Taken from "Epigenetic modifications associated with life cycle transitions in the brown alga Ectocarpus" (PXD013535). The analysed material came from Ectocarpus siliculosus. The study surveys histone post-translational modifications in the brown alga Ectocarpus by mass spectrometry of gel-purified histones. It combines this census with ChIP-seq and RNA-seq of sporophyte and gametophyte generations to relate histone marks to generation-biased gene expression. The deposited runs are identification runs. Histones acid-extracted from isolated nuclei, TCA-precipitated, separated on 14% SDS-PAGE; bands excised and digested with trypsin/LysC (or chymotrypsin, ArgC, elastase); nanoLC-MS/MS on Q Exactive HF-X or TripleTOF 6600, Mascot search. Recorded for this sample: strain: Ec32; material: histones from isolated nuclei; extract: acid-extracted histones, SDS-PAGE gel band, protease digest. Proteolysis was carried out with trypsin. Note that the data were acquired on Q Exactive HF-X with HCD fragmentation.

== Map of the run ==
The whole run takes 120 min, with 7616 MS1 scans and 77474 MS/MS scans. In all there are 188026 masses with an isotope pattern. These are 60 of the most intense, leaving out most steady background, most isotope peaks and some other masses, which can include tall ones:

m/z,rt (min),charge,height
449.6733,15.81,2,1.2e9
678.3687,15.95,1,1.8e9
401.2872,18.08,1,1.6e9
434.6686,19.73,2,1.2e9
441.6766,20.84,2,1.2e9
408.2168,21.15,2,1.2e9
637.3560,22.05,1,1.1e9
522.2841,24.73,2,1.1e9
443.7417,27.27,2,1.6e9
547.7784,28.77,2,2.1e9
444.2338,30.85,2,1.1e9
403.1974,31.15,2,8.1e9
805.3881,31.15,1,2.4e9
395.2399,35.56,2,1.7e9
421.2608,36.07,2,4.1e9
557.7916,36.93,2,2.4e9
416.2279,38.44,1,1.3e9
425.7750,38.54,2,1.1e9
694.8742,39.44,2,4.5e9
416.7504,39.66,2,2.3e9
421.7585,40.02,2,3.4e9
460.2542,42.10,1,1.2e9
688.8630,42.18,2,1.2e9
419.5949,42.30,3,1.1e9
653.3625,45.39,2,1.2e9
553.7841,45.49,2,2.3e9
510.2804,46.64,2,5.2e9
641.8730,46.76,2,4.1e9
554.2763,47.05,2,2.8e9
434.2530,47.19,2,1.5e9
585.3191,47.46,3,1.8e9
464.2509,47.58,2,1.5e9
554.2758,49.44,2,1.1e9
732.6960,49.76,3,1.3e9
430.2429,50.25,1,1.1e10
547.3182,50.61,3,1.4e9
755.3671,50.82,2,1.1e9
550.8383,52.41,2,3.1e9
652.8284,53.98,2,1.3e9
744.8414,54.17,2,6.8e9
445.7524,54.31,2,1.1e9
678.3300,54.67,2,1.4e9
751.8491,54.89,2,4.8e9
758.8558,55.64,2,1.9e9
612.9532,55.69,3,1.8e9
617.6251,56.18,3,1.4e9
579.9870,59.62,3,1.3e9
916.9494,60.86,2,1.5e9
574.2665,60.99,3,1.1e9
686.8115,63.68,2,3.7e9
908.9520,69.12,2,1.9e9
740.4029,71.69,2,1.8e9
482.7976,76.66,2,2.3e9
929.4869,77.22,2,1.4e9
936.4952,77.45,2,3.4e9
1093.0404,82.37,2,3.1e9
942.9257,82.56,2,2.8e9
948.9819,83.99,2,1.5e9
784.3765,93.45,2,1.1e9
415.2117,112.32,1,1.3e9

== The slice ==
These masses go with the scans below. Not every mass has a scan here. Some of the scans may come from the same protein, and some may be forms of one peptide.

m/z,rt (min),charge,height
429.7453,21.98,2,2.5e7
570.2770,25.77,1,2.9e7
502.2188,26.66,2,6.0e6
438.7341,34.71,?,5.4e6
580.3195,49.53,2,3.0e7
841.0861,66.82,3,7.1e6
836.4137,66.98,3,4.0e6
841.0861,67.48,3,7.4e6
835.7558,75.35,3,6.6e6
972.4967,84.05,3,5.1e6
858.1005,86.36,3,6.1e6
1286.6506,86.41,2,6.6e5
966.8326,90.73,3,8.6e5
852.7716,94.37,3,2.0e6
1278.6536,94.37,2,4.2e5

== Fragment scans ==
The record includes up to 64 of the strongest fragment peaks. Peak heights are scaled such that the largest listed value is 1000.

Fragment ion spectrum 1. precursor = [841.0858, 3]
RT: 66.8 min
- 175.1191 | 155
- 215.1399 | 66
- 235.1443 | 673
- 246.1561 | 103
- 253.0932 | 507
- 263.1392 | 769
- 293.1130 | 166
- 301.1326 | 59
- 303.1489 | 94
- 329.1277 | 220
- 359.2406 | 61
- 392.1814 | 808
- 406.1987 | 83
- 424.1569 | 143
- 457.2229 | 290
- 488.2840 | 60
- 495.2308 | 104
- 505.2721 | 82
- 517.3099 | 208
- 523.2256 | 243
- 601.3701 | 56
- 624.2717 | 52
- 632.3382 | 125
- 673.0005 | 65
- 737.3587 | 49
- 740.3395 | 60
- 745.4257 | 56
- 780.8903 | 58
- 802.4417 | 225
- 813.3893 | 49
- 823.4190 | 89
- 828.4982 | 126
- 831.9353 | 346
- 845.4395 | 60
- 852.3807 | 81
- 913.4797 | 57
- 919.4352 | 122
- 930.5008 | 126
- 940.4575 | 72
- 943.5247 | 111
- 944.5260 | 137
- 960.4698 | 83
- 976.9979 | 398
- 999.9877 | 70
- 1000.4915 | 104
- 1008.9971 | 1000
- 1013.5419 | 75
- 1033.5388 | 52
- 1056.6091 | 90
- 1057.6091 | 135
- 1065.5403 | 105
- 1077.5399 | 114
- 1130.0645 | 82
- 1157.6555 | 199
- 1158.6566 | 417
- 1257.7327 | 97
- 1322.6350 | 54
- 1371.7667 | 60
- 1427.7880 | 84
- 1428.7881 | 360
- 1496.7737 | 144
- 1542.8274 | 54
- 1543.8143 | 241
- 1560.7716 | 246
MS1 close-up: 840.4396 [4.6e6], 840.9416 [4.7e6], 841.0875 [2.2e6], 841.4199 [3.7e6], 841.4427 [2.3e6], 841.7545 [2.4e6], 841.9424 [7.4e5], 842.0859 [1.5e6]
Peptide candidates:
1. VYELPGC[+71.0371]KPGETVM[+15.9949]QGLDSLAAR, moderate, 70%
Fragment ions:
1009.00 → y19++
392.18 → b3+
263.14 → b2+
235.14 → a2+
977.00 → y19-CH4SO++
457.22 → PGC[+71.0371]K internal
1560.77 → y15+
802.44 → y8+
329.13 → PGC[+71.0371] internal
517.31 → y5+
293.11 → YE internal
175.12 → y1+
1496.77 → y15-CH4SO+
930.50 → y9+
632.34 → y6+
1077.54 → y10+
1065.54 → y20++
1000.49 → y19-NH3++
246.16 → y2+
303.15 → C[+71.0371]K internal
406.20 → YEL internal
960.47 → y18++
1130.06 → y21++
1013.54 → y10-CH4SO+
999.99 → y19-H2O++
780.89 → y15++
913.48 → y9-NH3+
745.43 → y7+
1033.54 → y20-CH4SO++

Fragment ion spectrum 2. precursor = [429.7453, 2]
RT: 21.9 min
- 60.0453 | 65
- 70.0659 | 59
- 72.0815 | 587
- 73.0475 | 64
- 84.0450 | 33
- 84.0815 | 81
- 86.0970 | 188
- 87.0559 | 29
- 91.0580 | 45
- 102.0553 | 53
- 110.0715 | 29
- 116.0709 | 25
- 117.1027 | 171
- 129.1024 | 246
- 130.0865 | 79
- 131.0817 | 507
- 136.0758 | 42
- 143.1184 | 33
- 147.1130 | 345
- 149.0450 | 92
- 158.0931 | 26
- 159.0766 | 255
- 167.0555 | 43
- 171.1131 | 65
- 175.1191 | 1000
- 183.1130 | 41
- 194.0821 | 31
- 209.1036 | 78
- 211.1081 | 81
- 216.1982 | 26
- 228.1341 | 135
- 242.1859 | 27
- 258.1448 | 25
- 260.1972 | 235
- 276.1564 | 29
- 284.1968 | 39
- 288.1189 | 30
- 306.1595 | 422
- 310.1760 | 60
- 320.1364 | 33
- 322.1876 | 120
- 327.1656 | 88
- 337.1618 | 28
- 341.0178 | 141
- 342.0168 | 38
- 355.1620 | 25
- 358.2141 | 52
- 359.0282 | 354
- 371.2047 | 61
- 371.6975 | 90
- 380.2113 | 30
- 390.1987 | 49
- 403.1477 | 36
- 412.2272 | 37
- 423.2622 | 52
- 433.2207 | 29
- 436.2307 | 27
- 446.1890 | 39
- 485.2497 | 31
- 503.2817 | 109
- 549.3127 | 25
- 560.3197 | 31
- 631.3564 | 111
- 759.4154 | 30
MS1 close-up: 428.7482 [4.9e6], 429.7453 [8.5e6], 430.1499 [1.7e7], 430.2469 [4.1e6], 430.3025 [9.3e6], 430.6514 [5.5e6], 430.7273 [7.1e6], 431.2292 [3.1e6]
Peptide candidates:
1. VQAHLYK, very high, 99%
Fragment ions:
72.08 → imm V
147.11 → y1+
129.10 → y1-H2O+
86.10 → imm L/I
228.13 → b2+
322.19 → AHL internal
631.36 → y5+
371.70 → y6-NH3++
84.08 → imm K-NH3
211.11 → b2-NH3+
130.09 → y1-NH3+
310.18 → y2+
423.26 → y3+
136.08 → imm Y
84.05 → imm Q-NH3
485.25 → AHLY internal
560.32 → y4+
759.42 → y6+
380.21 → y6++
110.07 → imm H
337.16 → QAH internal
436.23 → b4+
549.31 → b5+

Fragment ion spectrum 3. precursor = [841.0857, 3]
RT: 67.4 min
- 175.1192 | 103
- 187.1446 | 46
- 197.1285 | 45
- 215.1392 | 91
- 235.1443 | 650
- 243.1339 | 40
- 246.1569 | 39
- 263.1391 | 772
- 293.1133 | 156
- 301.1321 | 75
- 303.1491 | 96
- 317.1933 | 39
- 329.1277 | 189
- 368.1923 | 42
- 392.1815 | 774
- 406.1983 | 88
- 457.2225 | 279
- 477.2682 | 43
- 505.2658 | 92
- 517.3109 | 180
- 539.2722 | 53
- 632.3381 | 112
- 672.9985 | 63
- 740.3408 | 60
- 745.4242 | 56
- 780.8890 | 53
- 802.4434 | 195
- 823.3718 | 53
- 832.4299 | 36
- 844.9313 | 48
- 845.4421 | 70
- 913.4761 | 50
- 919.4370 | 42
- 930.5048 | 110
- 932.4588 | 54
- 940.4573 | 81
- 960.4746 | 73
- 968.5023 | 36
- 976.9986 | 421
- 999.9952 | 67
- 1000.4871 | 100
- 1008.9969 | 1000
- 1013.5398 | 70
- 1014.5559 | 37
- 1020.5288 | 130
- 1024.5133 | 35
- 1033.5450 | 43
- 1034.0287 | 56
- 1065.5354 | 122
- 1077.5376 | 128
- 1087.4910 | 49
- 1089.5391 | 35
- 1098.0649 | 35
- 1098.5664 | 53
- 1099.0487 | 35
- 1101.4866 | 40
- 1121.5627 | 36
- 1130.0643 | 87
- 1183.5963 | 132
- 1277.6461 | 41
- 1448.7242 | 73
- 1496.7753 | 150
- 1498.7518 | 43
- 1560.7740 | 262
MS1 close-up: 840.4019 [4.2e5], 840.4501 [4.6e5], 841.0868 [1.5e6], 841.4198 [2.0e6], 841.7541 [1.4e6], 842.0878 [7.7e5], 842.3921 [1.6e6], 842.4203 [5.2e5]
Peptide candidates:
1. VYELPGC[+71.0371]KPGETVM[+15.9949]QGLDSLAAR, moderate, 75%
Fragment ions:
1009.00 → y19++
392.18 → b3+
263.14 → b2+
235.14 → a2+
977.00 → y19-CH4SO++
457.22 → PGC[+71.0371]K internal
1560.77 → y15+
802.44 → y8+
329.13 → PGC[+71.0371] internal
517.31 → y5+
293.11 → YE internal
1496.78 → y15-CH4SO+
1077.54 → y10+
1065.54 → y20++
632.34 → y6+
930.50 → y9+
175.12 → y1+
1000.49 → y19-NH3++
303.15 → C[+71.0371]K internal
505.27 → b4+
215.14 → EL-CO internal
406.20 → YEL internal
1130.06 → y21++
960.47 → y18++
1013.54 → y10-CH4SO+
1000.00 → y19-H2O++
745.42 → y7+
539.27 → y10++
780.89 → y15++
1098.57 → y21-CH4SO++ iso1
913.48 → y9-NH3+
844.93 → y16++
477.27 → a4+
1033.55 → y20-CH4SO++
1277.65 → y12+
243.13 → EL internal
317.19 → y3+
246.16 → y2+
1098.06 → y21-CH4SO++

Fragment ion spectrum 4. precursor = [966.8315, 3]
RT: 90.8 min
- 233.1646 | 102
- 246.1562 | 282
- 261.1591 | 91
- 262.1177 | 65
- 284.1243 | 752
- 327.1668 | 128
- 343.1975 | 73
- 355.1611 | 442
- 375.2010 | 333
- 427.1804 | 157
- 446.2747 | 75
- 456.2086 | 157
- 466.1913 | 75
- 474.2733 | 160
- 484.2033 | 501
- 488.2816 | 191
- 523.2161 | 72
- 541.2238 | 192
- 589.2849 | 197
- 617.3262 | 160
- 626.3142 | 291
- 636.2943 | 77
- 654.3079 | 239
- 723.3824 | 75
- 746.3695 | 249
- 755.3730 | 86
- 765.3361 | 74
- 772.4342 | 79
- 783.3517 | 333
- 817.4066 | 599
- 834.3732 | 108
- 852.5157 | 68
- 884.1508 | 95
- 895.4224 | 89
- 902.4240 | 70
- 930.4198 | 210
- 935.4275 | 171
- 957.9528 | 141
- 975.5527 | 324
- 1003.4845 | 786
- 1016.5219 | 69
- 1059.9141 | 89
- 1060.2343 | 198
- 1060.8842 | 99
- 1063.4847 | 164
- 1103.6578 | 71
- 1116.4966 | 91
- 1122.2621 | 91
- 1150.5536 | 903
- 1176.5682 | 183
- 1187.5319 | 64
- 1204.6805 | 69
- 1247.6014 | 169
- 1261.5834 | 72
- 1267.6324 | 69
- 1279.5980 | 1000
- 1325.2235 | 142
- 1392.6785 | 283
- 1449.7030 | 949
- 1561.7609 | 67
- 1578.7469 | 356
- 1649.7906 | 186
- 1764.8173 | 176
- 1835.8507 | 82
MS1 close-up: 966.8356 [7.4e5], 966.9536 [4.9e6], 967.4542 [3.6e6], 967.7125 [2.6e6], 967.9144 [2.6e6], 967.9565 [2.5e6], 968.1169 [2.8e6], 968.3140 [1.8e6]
Peptide candidates:
1. WRSPLVIGADGDISALAIQTNMDDLAR, high, 90%
Fragment ions:
246.16 → y2+
589.28 → y5+
1176.57 → y10+
935.43 → y8+
1247.60 → y11+
1063.48 → y9+
474.27 → y4+
834.37 → y7+
1267.63 → b12+
852.52 → b7+

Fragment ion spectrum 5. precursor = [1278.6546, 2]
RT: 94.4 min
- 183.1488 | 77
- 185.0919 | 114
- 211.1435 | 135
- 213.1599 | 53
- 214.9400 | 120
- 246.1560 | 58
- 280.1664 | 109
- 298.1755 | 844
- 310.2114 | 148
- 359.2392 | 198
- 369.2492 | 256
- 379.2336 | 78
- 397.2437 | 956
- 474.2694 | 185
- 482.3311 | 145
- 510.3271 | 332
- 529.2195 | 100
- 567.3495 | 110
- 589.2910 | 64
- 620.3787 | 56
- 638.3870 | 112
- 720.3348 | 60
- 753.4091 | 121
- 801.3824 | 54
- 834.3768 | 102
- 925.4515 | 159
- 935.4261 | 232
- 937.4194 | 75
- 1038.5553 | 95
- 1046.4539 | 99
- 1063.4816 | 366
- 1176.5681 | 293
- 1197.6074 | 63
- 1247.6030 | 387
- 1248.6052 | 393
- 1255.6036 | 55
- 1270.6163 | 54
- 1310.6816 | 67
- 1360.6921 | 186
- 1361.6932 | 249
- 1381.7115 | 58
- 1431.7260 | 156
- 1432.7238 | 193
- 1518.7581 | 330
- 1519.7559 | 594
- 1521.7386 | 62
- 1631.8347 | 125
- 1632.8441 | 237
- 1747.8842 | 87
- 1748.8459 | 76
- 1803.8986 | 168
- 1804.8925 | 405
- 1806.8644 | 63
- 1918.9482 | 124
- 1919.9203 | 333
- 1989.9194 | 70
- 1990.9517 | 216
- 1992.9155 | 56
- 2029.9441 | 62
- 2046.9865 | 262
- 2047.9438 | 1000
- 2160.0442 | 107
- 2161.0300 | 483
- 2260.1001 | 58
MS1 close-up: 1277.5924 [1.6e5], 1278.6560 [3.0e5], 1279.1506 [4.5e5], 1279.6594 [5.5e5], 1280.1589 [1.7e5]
Relative to scan 4, the neutral mass is about 342.18 Da lighter. Recurring here: scan 4's y2+, y4+, y5+, y7+, y8+, y9+, y10+ and y11+. Moved by the same mass: scan 4's b7+ to 510.33 (b5+ here), b12+ to 925.45 (b10+ here).
Peptide candidates:
1. SPLVIGADGDISALAIQTNMDDLAR, very high, 99%
Fragment ions:
397.24 → b4+
298.18 → b3+
1519.76 → y14+ iso1
1248.61 → y11+ iso1
1247.60 → y11+
1063.48 → y9+
510.33 → b5+
1518.76 → y14+
1176.57 → y10+
2046.99 → y20+
369.25 → a4+
1361.69 → y12+ iso1
1632.84 → y15+ iso1
935.43 → y8+
359.24 → y3+
1432.72 → y13+ iso1
1360.69 → y12+
474.27 → y4+
1803.90 → y17+
925.45 → b10+
1431.73 → y13+
310.21 → PLV internal
482.33 → a5+
211.14 → PL internal
1631.83 → y15+
753.41 → b8+
185.09 → b2+
638.39 → b7+
567.35 → b6+
280.17 → b3-H2O+
2160.04 → y21+
834.38 → y7+
1046.45 → y9-NH3+
1038.56 → b11+
379.23 → b4-H2O+
183.15 → PL-CO internal
589.29 → y5+
2029.94 → y20-NH3+
720.33 → y6+
246.16 → y2+
620.38 → b7-H2O+
213.16 → LV internal

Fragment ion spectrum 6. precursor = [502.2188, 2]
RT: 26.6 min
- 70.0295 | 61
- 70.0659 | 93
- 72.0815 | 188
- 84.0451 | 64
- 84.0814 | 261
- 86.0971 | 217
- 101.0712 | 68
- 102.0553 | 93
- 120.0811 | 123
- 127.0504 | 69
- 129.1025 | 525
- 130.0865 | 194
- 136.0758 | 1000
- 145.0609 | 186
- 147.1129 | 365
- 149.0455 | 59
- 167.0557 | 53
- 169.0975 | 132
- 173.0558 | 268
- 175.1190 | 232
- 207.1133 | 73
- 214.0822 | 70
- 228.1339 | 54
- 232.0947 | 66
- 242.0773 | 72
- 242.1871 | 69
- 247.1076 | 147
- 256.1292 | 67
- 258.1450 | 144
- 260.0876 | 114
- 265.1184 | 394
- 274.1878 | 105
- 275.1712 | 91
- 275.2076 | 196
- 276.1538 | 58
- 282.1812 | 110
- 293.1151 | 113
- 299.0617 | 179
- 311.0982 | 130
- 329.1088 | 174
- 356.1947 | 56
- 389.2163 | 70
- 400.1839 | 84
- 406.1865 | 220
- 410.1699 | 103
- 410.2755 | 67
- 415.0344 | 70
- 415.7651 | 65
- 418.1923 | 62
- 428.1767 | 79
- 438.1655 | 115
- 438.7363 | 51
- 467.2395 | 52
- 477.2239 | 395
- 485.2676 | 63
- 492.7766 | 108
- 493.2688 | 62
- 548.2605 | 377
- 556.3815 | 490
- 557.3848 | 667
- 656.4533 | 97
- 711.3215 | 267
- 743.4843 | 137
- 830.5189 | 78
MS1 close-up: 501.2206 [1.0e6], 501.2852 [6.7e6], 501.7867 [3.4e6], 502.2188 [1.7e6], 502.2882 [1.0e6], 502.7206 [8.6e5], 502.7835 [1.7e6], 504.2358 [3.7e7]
Peptide candidates:
1. EYYAAGC[+71.0371]R, moderate, 75%
Fragment ions:
136.08 → imm Y
477.22 → y4+
265.12 → a2+
548.26 → y5+
711.32 → y6+
175.12 → y1+
406.19 → y3+
438.17 → b3-H2O+
293.12 → b2+
102.06 → a1+
428.18 → a3+
84.05 → imm E-H2O

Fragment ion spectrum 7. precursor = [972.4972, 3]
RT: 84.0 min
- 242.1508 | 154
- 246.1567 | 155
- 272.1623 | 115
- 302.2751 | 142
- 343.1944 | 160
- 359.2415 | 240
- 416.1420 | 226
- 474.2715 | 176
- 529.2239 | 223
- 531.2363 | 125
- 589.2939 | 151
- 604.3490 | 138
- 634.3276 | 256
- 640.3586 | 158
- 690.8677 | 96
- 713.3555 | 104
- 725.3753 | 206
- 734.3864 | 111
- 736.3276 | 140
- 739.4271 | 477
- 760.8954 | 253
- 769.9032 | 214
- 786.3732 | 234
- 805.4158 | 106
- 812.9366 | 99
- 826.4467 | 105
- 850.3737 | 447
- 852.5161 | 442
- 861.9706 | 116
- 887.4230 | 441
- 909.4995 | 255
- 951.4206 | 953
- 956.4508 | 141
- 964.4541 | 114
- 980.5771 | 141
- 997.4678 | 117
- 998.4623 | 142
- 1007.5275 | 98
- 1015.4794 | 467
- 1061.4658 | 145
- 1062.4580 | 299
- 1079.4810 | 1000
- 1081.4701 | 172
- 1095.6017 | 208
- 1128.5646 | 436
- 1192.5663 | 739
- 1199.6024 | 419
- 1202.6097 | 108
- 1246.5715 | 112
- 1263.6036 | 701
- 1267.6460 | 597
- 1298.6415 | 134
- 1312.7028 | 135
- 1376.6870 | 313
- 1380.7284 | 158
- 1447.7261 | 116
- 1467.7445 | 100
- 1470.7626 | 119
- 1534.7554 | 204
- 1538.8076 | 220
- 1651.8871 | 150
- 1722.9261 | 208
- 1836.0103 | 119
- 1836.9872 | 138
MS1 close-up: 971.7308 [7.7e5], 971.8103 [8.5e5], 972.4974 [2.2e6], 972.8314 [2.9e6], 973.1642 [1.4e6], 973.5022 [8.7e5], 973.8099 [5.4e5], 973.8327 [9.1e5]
Peptide candidates:
1. WRSPLVIGADGDISALAIQTNM[+15.9949]DDLAR picked at isotope +1, very high, 99%
Fragment ions:
1079.48 → y9+
951.42 → y8+
1192.57 → y10+
1263.60 → y11+
1267.65 → b12+
739.43 → b6+
1015.48 → y9-CH4SO+
850.37 → y7+
852.52 → b7+
887.42 → y8-CH4SO+
1128.56 → y10-CH4SO+
1199.60 → y11-CH4SO+
1376.69 → y12+
1062.46 → y9-NH3+
634.33 → b12++
909.50 → b18-H2O++
760.90 → b15-H2O++
359.24 → y3+
786.37 → y7-CH4SO+
1538.81 → b15+
769.90 → b15++
1095.60 → b10+
1722.93 → b17+
725.38 → b14-H2O++
1534.76 → y14+
474.27 → y4+
640.36 → b5+
1380.73 → b13+
246.16 → y2+
242.15 → IQ internal
589.29 → y5+
1651.89 → b16+
1061.47 → y9-H2O+
980.58 → b9+
736.33 → y6+
531.24 → y9-H2O++
1470.76 → y14-CH4SO+
1836.01 → b18+
1447.73 → y13+
861.97 → b17++
272.16 → ISA internal
1246.57 → y11-NH3+
734.39 → b14++
826.45 → b16++
690.87 → b13++

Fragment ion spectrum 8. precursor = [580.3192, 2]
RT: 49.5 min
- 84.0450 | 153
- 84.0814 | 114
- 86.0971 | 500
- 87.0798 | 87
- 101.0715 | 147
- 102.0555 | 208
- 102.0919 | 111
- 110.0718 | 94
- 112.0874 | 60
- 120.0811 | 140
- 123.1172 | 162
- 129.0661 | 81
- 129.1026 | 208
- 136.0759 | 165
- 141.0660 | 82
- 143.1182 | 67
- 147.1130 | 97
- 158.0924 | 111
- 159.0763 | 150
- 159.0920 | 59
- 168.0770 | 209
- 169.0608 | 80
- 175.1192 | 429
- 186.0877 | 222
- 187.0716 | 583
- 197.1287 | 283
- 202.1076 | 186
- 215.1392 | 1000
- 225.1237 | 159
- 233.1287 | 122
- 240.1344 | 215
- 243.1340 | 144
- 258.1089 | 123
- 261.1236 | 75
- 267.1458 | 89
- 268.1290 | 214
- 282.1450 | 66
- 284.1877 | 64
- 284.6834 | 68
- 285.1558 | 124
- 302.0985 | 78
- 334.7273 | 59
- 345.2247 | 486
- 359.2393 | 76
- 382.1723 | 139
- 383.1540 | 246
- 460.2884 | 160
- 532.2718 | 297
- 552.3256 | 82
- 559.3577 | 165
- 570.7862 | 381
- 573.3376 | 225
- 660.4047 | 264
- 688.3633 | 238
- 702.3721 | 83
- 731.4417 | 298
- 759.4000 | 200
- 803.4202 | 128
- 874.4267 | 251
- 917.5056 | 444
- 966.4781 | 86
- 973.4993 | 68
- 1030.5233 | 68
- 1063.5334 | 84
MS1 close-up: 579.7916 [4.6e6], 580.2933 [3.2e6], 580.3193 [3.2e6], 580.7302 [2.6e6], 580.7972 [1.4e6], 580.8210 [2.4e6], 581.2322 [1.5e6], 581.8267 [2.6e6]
Peptide candidates:
1. EIGEATVTALR, very high, 99%
Fragment ions:
215.14 → a2+
86.10 → imm L/I
917.51 → y9+
175.12 → y1+
731.44 → y7+
660.40 → y6+
102.06 → a1+
559.36 → y5+
460.29 → y4+
225.12 → b2-H2O+
84.05 → imm E-H2O
243.13 → b2+
258.11 → GEA internal
158.09 → y1-NH3+
359.24 → y3+
282.15 → b3-H2O+
112.09 → imm R-NH3

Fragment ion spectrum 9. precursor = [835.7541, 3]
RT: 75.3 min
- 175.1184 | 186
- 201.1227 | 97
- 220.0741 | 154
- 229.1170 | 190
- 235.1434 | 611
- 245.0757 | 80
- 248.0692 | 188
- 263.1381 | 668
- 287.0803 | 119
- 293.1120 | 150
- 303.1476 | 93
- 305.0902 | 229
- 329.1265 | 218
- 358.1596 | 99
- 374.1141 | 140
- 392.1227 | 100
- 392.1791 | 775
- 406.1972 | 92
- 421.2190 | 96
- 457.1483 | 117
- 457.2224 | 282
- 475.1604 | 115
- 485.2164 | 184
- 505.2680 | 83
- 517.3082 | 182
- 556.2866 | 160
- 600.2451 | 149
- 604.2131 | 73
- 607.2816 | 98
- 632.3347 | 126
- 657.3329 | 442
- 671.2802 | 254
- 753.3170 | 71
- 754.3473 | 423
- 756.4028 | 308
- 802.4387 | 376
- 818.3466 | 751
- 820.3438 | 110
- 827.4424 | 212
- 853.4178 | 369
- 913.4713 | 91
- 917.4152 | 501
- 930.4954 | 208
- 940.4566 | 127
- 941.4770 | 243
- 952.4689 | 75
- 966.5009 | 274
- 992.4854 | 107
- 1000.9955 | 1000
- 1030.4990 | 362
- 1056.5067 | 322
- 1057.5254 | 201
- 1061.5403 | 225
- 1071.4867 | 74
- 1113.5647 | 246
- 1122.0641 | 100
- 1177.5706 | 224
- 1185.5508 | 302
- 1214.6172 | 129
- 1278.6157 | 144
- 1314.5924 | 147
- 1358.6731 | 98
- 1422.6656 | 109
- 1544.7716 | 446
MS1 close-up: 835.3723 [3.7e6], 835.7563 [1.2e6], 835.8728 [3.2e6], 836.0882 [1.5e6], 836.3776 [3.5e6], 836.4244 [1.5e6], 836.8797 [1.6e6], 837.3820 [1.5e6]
Peptide candidates:
1. VYELPGC[+57.0215]K[+14.0157]PGETVMQGLDSLAAR, high, 85%
Fragment ions:
1001.00 → y19++
392.18 → b3+
263.14 → b2+
235.14 → a2+
1544.77 → y15+
802.44 → y8+
457.22 → PGC[+57.0215]K[+14.0157] internal
1061.54 → y10+
930.50 → y9+
175.12 → y1+
517.31 → y5+
632.33 → y6+
992.49 → y19-NH3++
1122.06 → y21++
406.20 → YEL internal
913.47 → y9-NH3+
505.27 → b4+
952.47 → y18++

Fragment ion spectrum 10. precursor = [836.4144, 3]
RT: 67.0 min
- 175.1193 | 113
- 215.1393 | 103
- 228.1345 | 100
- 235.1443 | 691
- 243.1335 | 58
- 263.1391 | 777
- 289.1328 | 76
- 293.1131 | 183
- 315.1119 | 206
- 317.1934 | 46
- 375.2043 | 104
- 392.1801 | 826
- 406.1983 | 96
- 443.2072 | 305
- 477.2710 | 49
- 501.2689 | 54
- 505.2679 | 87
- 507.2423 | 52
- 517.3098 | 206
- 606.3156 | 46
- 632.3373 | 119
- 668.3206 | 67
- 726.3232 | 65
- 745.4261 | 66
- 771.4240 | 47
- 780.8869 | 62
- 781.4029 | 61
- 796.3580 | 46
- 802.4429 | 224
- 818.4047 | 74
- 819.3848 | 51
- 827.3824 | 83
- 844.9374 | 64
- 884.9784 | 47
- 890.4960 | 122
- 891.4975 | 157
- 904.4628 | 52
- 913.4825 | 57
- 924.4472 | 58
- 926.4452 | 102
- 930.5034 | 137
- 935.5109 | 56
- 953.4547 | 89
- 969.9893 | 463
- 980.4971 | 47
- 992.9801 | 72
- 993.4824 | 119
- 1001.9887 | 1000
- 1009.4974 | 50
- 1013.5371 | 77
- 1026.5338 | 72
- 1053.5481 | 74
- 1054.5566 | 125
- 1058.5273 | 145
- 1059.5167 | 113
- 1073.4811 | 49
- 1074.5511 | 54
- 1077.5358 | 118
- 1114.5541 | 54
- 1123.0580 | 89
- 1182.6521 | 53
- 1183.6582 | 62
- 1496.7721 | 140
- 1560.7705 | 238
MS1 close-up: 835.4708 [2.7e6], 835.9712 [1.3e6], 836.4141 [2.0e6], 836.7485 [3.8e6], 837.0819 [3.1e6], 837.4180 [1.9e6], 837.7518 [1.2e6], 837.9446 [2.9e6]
Against scan 9, this peptide measures about 1.98 Da heavier. Recurring here: that scan's b2+, b3+, b4+, y1+, y5+, y6+, y8+ and y9+. Moved by the same mass, divided by the ion's charge: scan 9's y18++ to 953.45, y19++ to 1001.99, y21++ to 1123.06.
Peptide candidates:
1. VYELPGC[+57.0215]KPGETVM[+15.9949]QGLDSLAAR, very high, 99%
Fragment ions:
1001.99 → y19++
392.18 → b3+
263.14 → b2+
235.14 → a2+
969.99 → y19-CH4SO++
443.21 → PGC[+57.0215]K internal
1560.77 → y15+
802.44 → y8+
315.11 → PGC[+57.0215] internal
517.31 → y5+
293.11 → YE internal
1058.53 → y20++
1496.77 → y15-CH4SO+
930.50 → y9+
993.48 → y19-NH3++
632.34 → y6+
1077.54 → y10+
175.12 → y1+
1059.52 → y10-H2O+
215.14 → EL-CO internal
406.20 → YEL internal
1123.06 → y21++
953.45 → y18++
505.27 → b4+
1013.54 → y10-CH4SO+
289.13 → C[+57.0215]K internal
1026.53 → y20-CH4SO++
992.98 → y19-H2O++
745.43 → y7+
844.94 → y16++
780.89 → y15++
243.13 → EL internal
913.48 → y9-NH3+
477.27 → a4+
317.19 → y3+

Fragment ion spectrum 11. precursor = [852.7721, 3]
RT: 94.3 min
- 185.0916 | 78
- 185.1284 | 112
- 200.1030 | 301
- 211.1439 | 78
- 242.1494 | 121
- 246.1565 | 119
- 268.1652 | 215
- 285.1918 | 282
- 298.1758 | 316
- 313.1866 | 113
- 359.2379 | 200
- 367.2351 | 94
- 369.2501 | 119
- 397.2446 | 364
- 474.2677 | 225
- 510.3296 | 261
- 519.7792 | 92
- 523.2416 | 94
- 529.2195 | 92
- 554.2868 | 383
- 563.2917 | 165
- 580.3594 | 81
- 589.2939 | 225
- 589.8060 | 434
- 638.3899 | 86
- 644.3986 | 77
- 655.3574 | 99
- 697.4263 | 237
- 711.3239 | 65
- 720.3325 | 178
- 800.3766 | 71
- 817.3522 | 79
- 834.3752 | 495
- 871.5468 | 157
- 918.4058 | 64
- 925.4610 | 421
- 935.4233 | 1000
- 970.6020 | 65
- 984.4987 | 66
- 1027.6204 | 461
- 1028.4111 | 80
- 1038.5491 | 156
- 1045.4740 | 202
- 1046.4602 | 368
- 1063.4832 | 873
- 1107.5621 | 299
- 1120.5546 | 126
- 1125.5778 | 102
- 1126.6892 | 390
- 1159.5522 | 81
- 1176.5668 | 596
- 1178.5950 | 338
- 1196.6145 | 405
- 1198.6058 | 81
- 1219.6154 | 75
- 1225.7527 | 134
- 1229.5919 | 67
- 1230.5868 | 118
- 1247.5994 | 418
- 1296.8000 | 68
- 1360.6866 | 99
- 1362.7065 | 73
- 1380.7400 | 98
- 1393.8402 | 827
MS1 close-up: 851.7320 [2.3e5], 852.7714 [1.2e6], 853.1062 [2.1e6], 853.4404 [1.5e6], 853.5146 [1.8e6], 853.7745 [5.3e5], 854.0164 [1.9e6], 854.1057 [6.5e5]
Same neutral mass as scan 5, at another charge and at about the same time. The peaks in common include scan 5's y5+, y6+, y7+, y8+, y9+, y10+, y11+ and y12+.
Peptide candidates:
1. SPLVIGADGDISALAIQTNMDDLAR, very high, 99%
Fragment ions:
935.42 → y8+
1063.48 → y9+
1176.57 → y10+
834.38 → y7+
925.46 → b10+
1247.60 → y11+
1196.61 → b13+
1046.46 → y9-NH3+
397.24 → b4+
1178.60 → b13-H2O+
298.18 → b3+
1107.56 → b12-H2O+
510.33 → b5+
474.27 → y4+
589.29 → y5+
1045.47 → y9-H2O+
359.24 → y3+
720.33 → y6+
1038.55 → b11+
242.15 → IQ internal
369.25 → a4+
246.16 → y2+
1230.59 → y11-NH3+
185.13 → AL internal
1125.58 → b12+
1360.69 → y12+
1380.74 → b15+
523.24 → y9-H2O++
638.39 → b7+
1159.55 → y10-NH3+
817.35 → y7-NH3+
185.09 → b2+
211.14 → PL internal
1229.59 → y11-H2O+
918.41 → y8-NH3+
Another precursor seems to contribute: AAGLPAVVGVVQGLDVLK (2+), giving b3+ 200.10, b4+ 313.19, y6+ 644.40, y10+ 1027.62, y11+ 1126.69, y12+ 1225.75, y14+ 1393.84

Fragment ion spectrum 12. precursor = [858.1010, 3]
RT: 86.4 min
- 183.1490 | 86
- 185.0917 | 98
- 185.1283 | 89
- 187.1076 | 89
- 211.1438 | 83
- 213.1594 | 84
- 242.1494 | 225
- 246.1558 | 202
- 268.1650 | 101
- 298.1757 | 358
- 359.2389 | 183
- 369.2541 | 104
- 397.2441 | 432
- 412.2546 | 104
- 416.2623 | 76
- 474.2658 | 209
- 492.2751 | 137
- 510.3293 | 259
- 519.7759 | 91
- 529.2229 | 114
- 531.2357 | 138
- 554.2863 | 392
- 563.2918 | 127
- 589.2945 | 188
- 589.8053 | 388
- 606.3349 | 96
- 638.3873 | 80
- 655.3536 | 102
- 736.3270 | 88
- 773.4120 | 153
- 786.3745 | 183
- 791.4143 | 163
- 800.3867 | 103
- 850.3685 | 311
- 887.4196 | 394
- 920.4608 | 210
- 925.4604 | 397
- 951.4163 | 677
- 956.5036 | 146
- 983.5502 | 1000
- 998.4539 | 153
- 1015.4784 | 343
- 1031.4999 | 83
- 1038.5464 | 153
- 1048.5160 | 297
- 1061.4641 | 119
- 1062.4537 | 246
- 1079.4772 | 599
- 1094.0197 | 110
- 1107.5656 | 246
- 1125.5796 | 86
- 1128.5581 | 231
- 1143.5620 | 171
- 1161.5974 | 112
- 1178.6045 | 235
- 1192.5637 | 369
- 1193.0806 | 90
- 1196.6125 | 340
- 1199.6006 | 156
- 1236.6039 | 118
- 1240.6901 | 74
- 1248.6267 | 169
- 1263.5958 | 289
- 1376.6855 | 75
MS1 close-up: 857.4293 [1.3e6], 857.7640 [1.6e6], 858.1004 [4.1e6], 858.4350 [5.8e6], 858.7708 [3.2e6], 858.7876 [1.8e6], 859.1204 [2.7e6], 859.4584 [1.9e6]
Against scan 5, the neutral mass is about 15.99 Da heavier. Recurring here: scan 5's b5+, b7+, b10+, b11+, y2+, y3+, y4+ and y5+. Moved by the same mass: scan 5's y6+ to 736.33, y7+ to 850.37, y8+ to 951.42, y9+ to 1079.48, y10+ to 1192.56.
Peptide candidates:
1. SPLVIGADGDISALAIQTNM[+15.9949]DDLAR, very high, 99%
Fragment ions:
951.42 → y8+
1079.48 → y9+
397.24 → b4+
925.46 → b10+
887.42 → y8-CH4SO+
1192.56 → y10+
298.18 → b3+
1015.48 → y9-CH4SO+
1196.61 → b13+
850.37 → y7+
1263.60 → y11+
510.33 → b5+
1062.45 → y9-NH3+
1107.57 → b12-H2O+
1178.60 → b13-H2O+
1128.56 → y10-CH4SO+
242.15 → IQ internal
474.27 → y4+
246.16 → y2+
589.29 → y5+
786.37 → y7-CH4SO+
359.24 → y3+
1199.60 → y11-CH4SO+
1038.55 → b11+
531.24 → y9-H2O++
1061.46 → y9-H2O+
185.09 → b2+
185.13 → AL internal
736.33 → y6+
1125.58 → b12+
183.15 → PL-CO internal
213.16 → LV internal
211.14 → PL internal
638.39 → b7+
1376.69 → y12+

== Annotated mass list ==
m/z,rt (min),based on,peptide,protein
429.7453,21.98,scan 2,VQAHLYK,FBA1
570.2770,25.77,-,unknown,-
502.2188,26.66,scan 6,EYYAAGC[+71.0371]R (uncertain),"FBA1, if the peptide is right"
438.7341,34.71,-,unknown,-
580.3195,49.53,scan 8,EIGEATVTALR,FBA1
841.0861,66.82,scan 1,VYELPGC[+71.0371]KPGETVM[+15.9949]QGLDSLAAR (uncertain),"FBA1, if the peptide is right"
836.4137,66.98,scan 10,VYELPGC[+57.0215]KPGETVM[+15.9949]QGLDSLAAR,FBA1
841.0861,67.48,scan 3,VYELPGC[+71.0371]KPGETVM[+15.9949]QGLDSLAAR (uncertain),"FBA1, if the peptide is right"
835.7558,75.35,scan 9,VYELPGC[+57.0215]K[+14.0157]PGETVMQGLDSLAAR,FBA1
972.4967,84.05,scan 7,WRSPLVIGADGDISALAIQTNM[+15.9949]DDLAR picked at isotope +1,FBA1
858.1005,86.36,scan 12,SPLVIGADGDISALAIQTNM[+15.9949]DDLAR,FBA1
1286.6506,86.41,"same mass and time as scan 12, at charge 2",SPLVIGADGDISALAIQTNM[+15.9949]DDLAR,FBA1
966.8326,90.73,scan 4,WRSPLVIGADGDISALAIQTNMDDLAR,FBA1
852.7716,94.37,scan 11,SPLVIGADGDISALAIQTNMDDLAR,FBA1
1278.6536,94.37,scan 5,SPLVIGADGDISALAIQTNMDDLAR,FBA1

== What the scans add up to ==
- Scans 2, 4, 5, 7, 8, 9, 10, 11 and 12: 5 peptides of fructose-bisphosphate aldolase (FBA1, D7FPZ7). These scans cover residues 167-189, 203-229, 265-271 and 304-314 of its 413 residues. Scans 1, 3 and 6 may belong here too.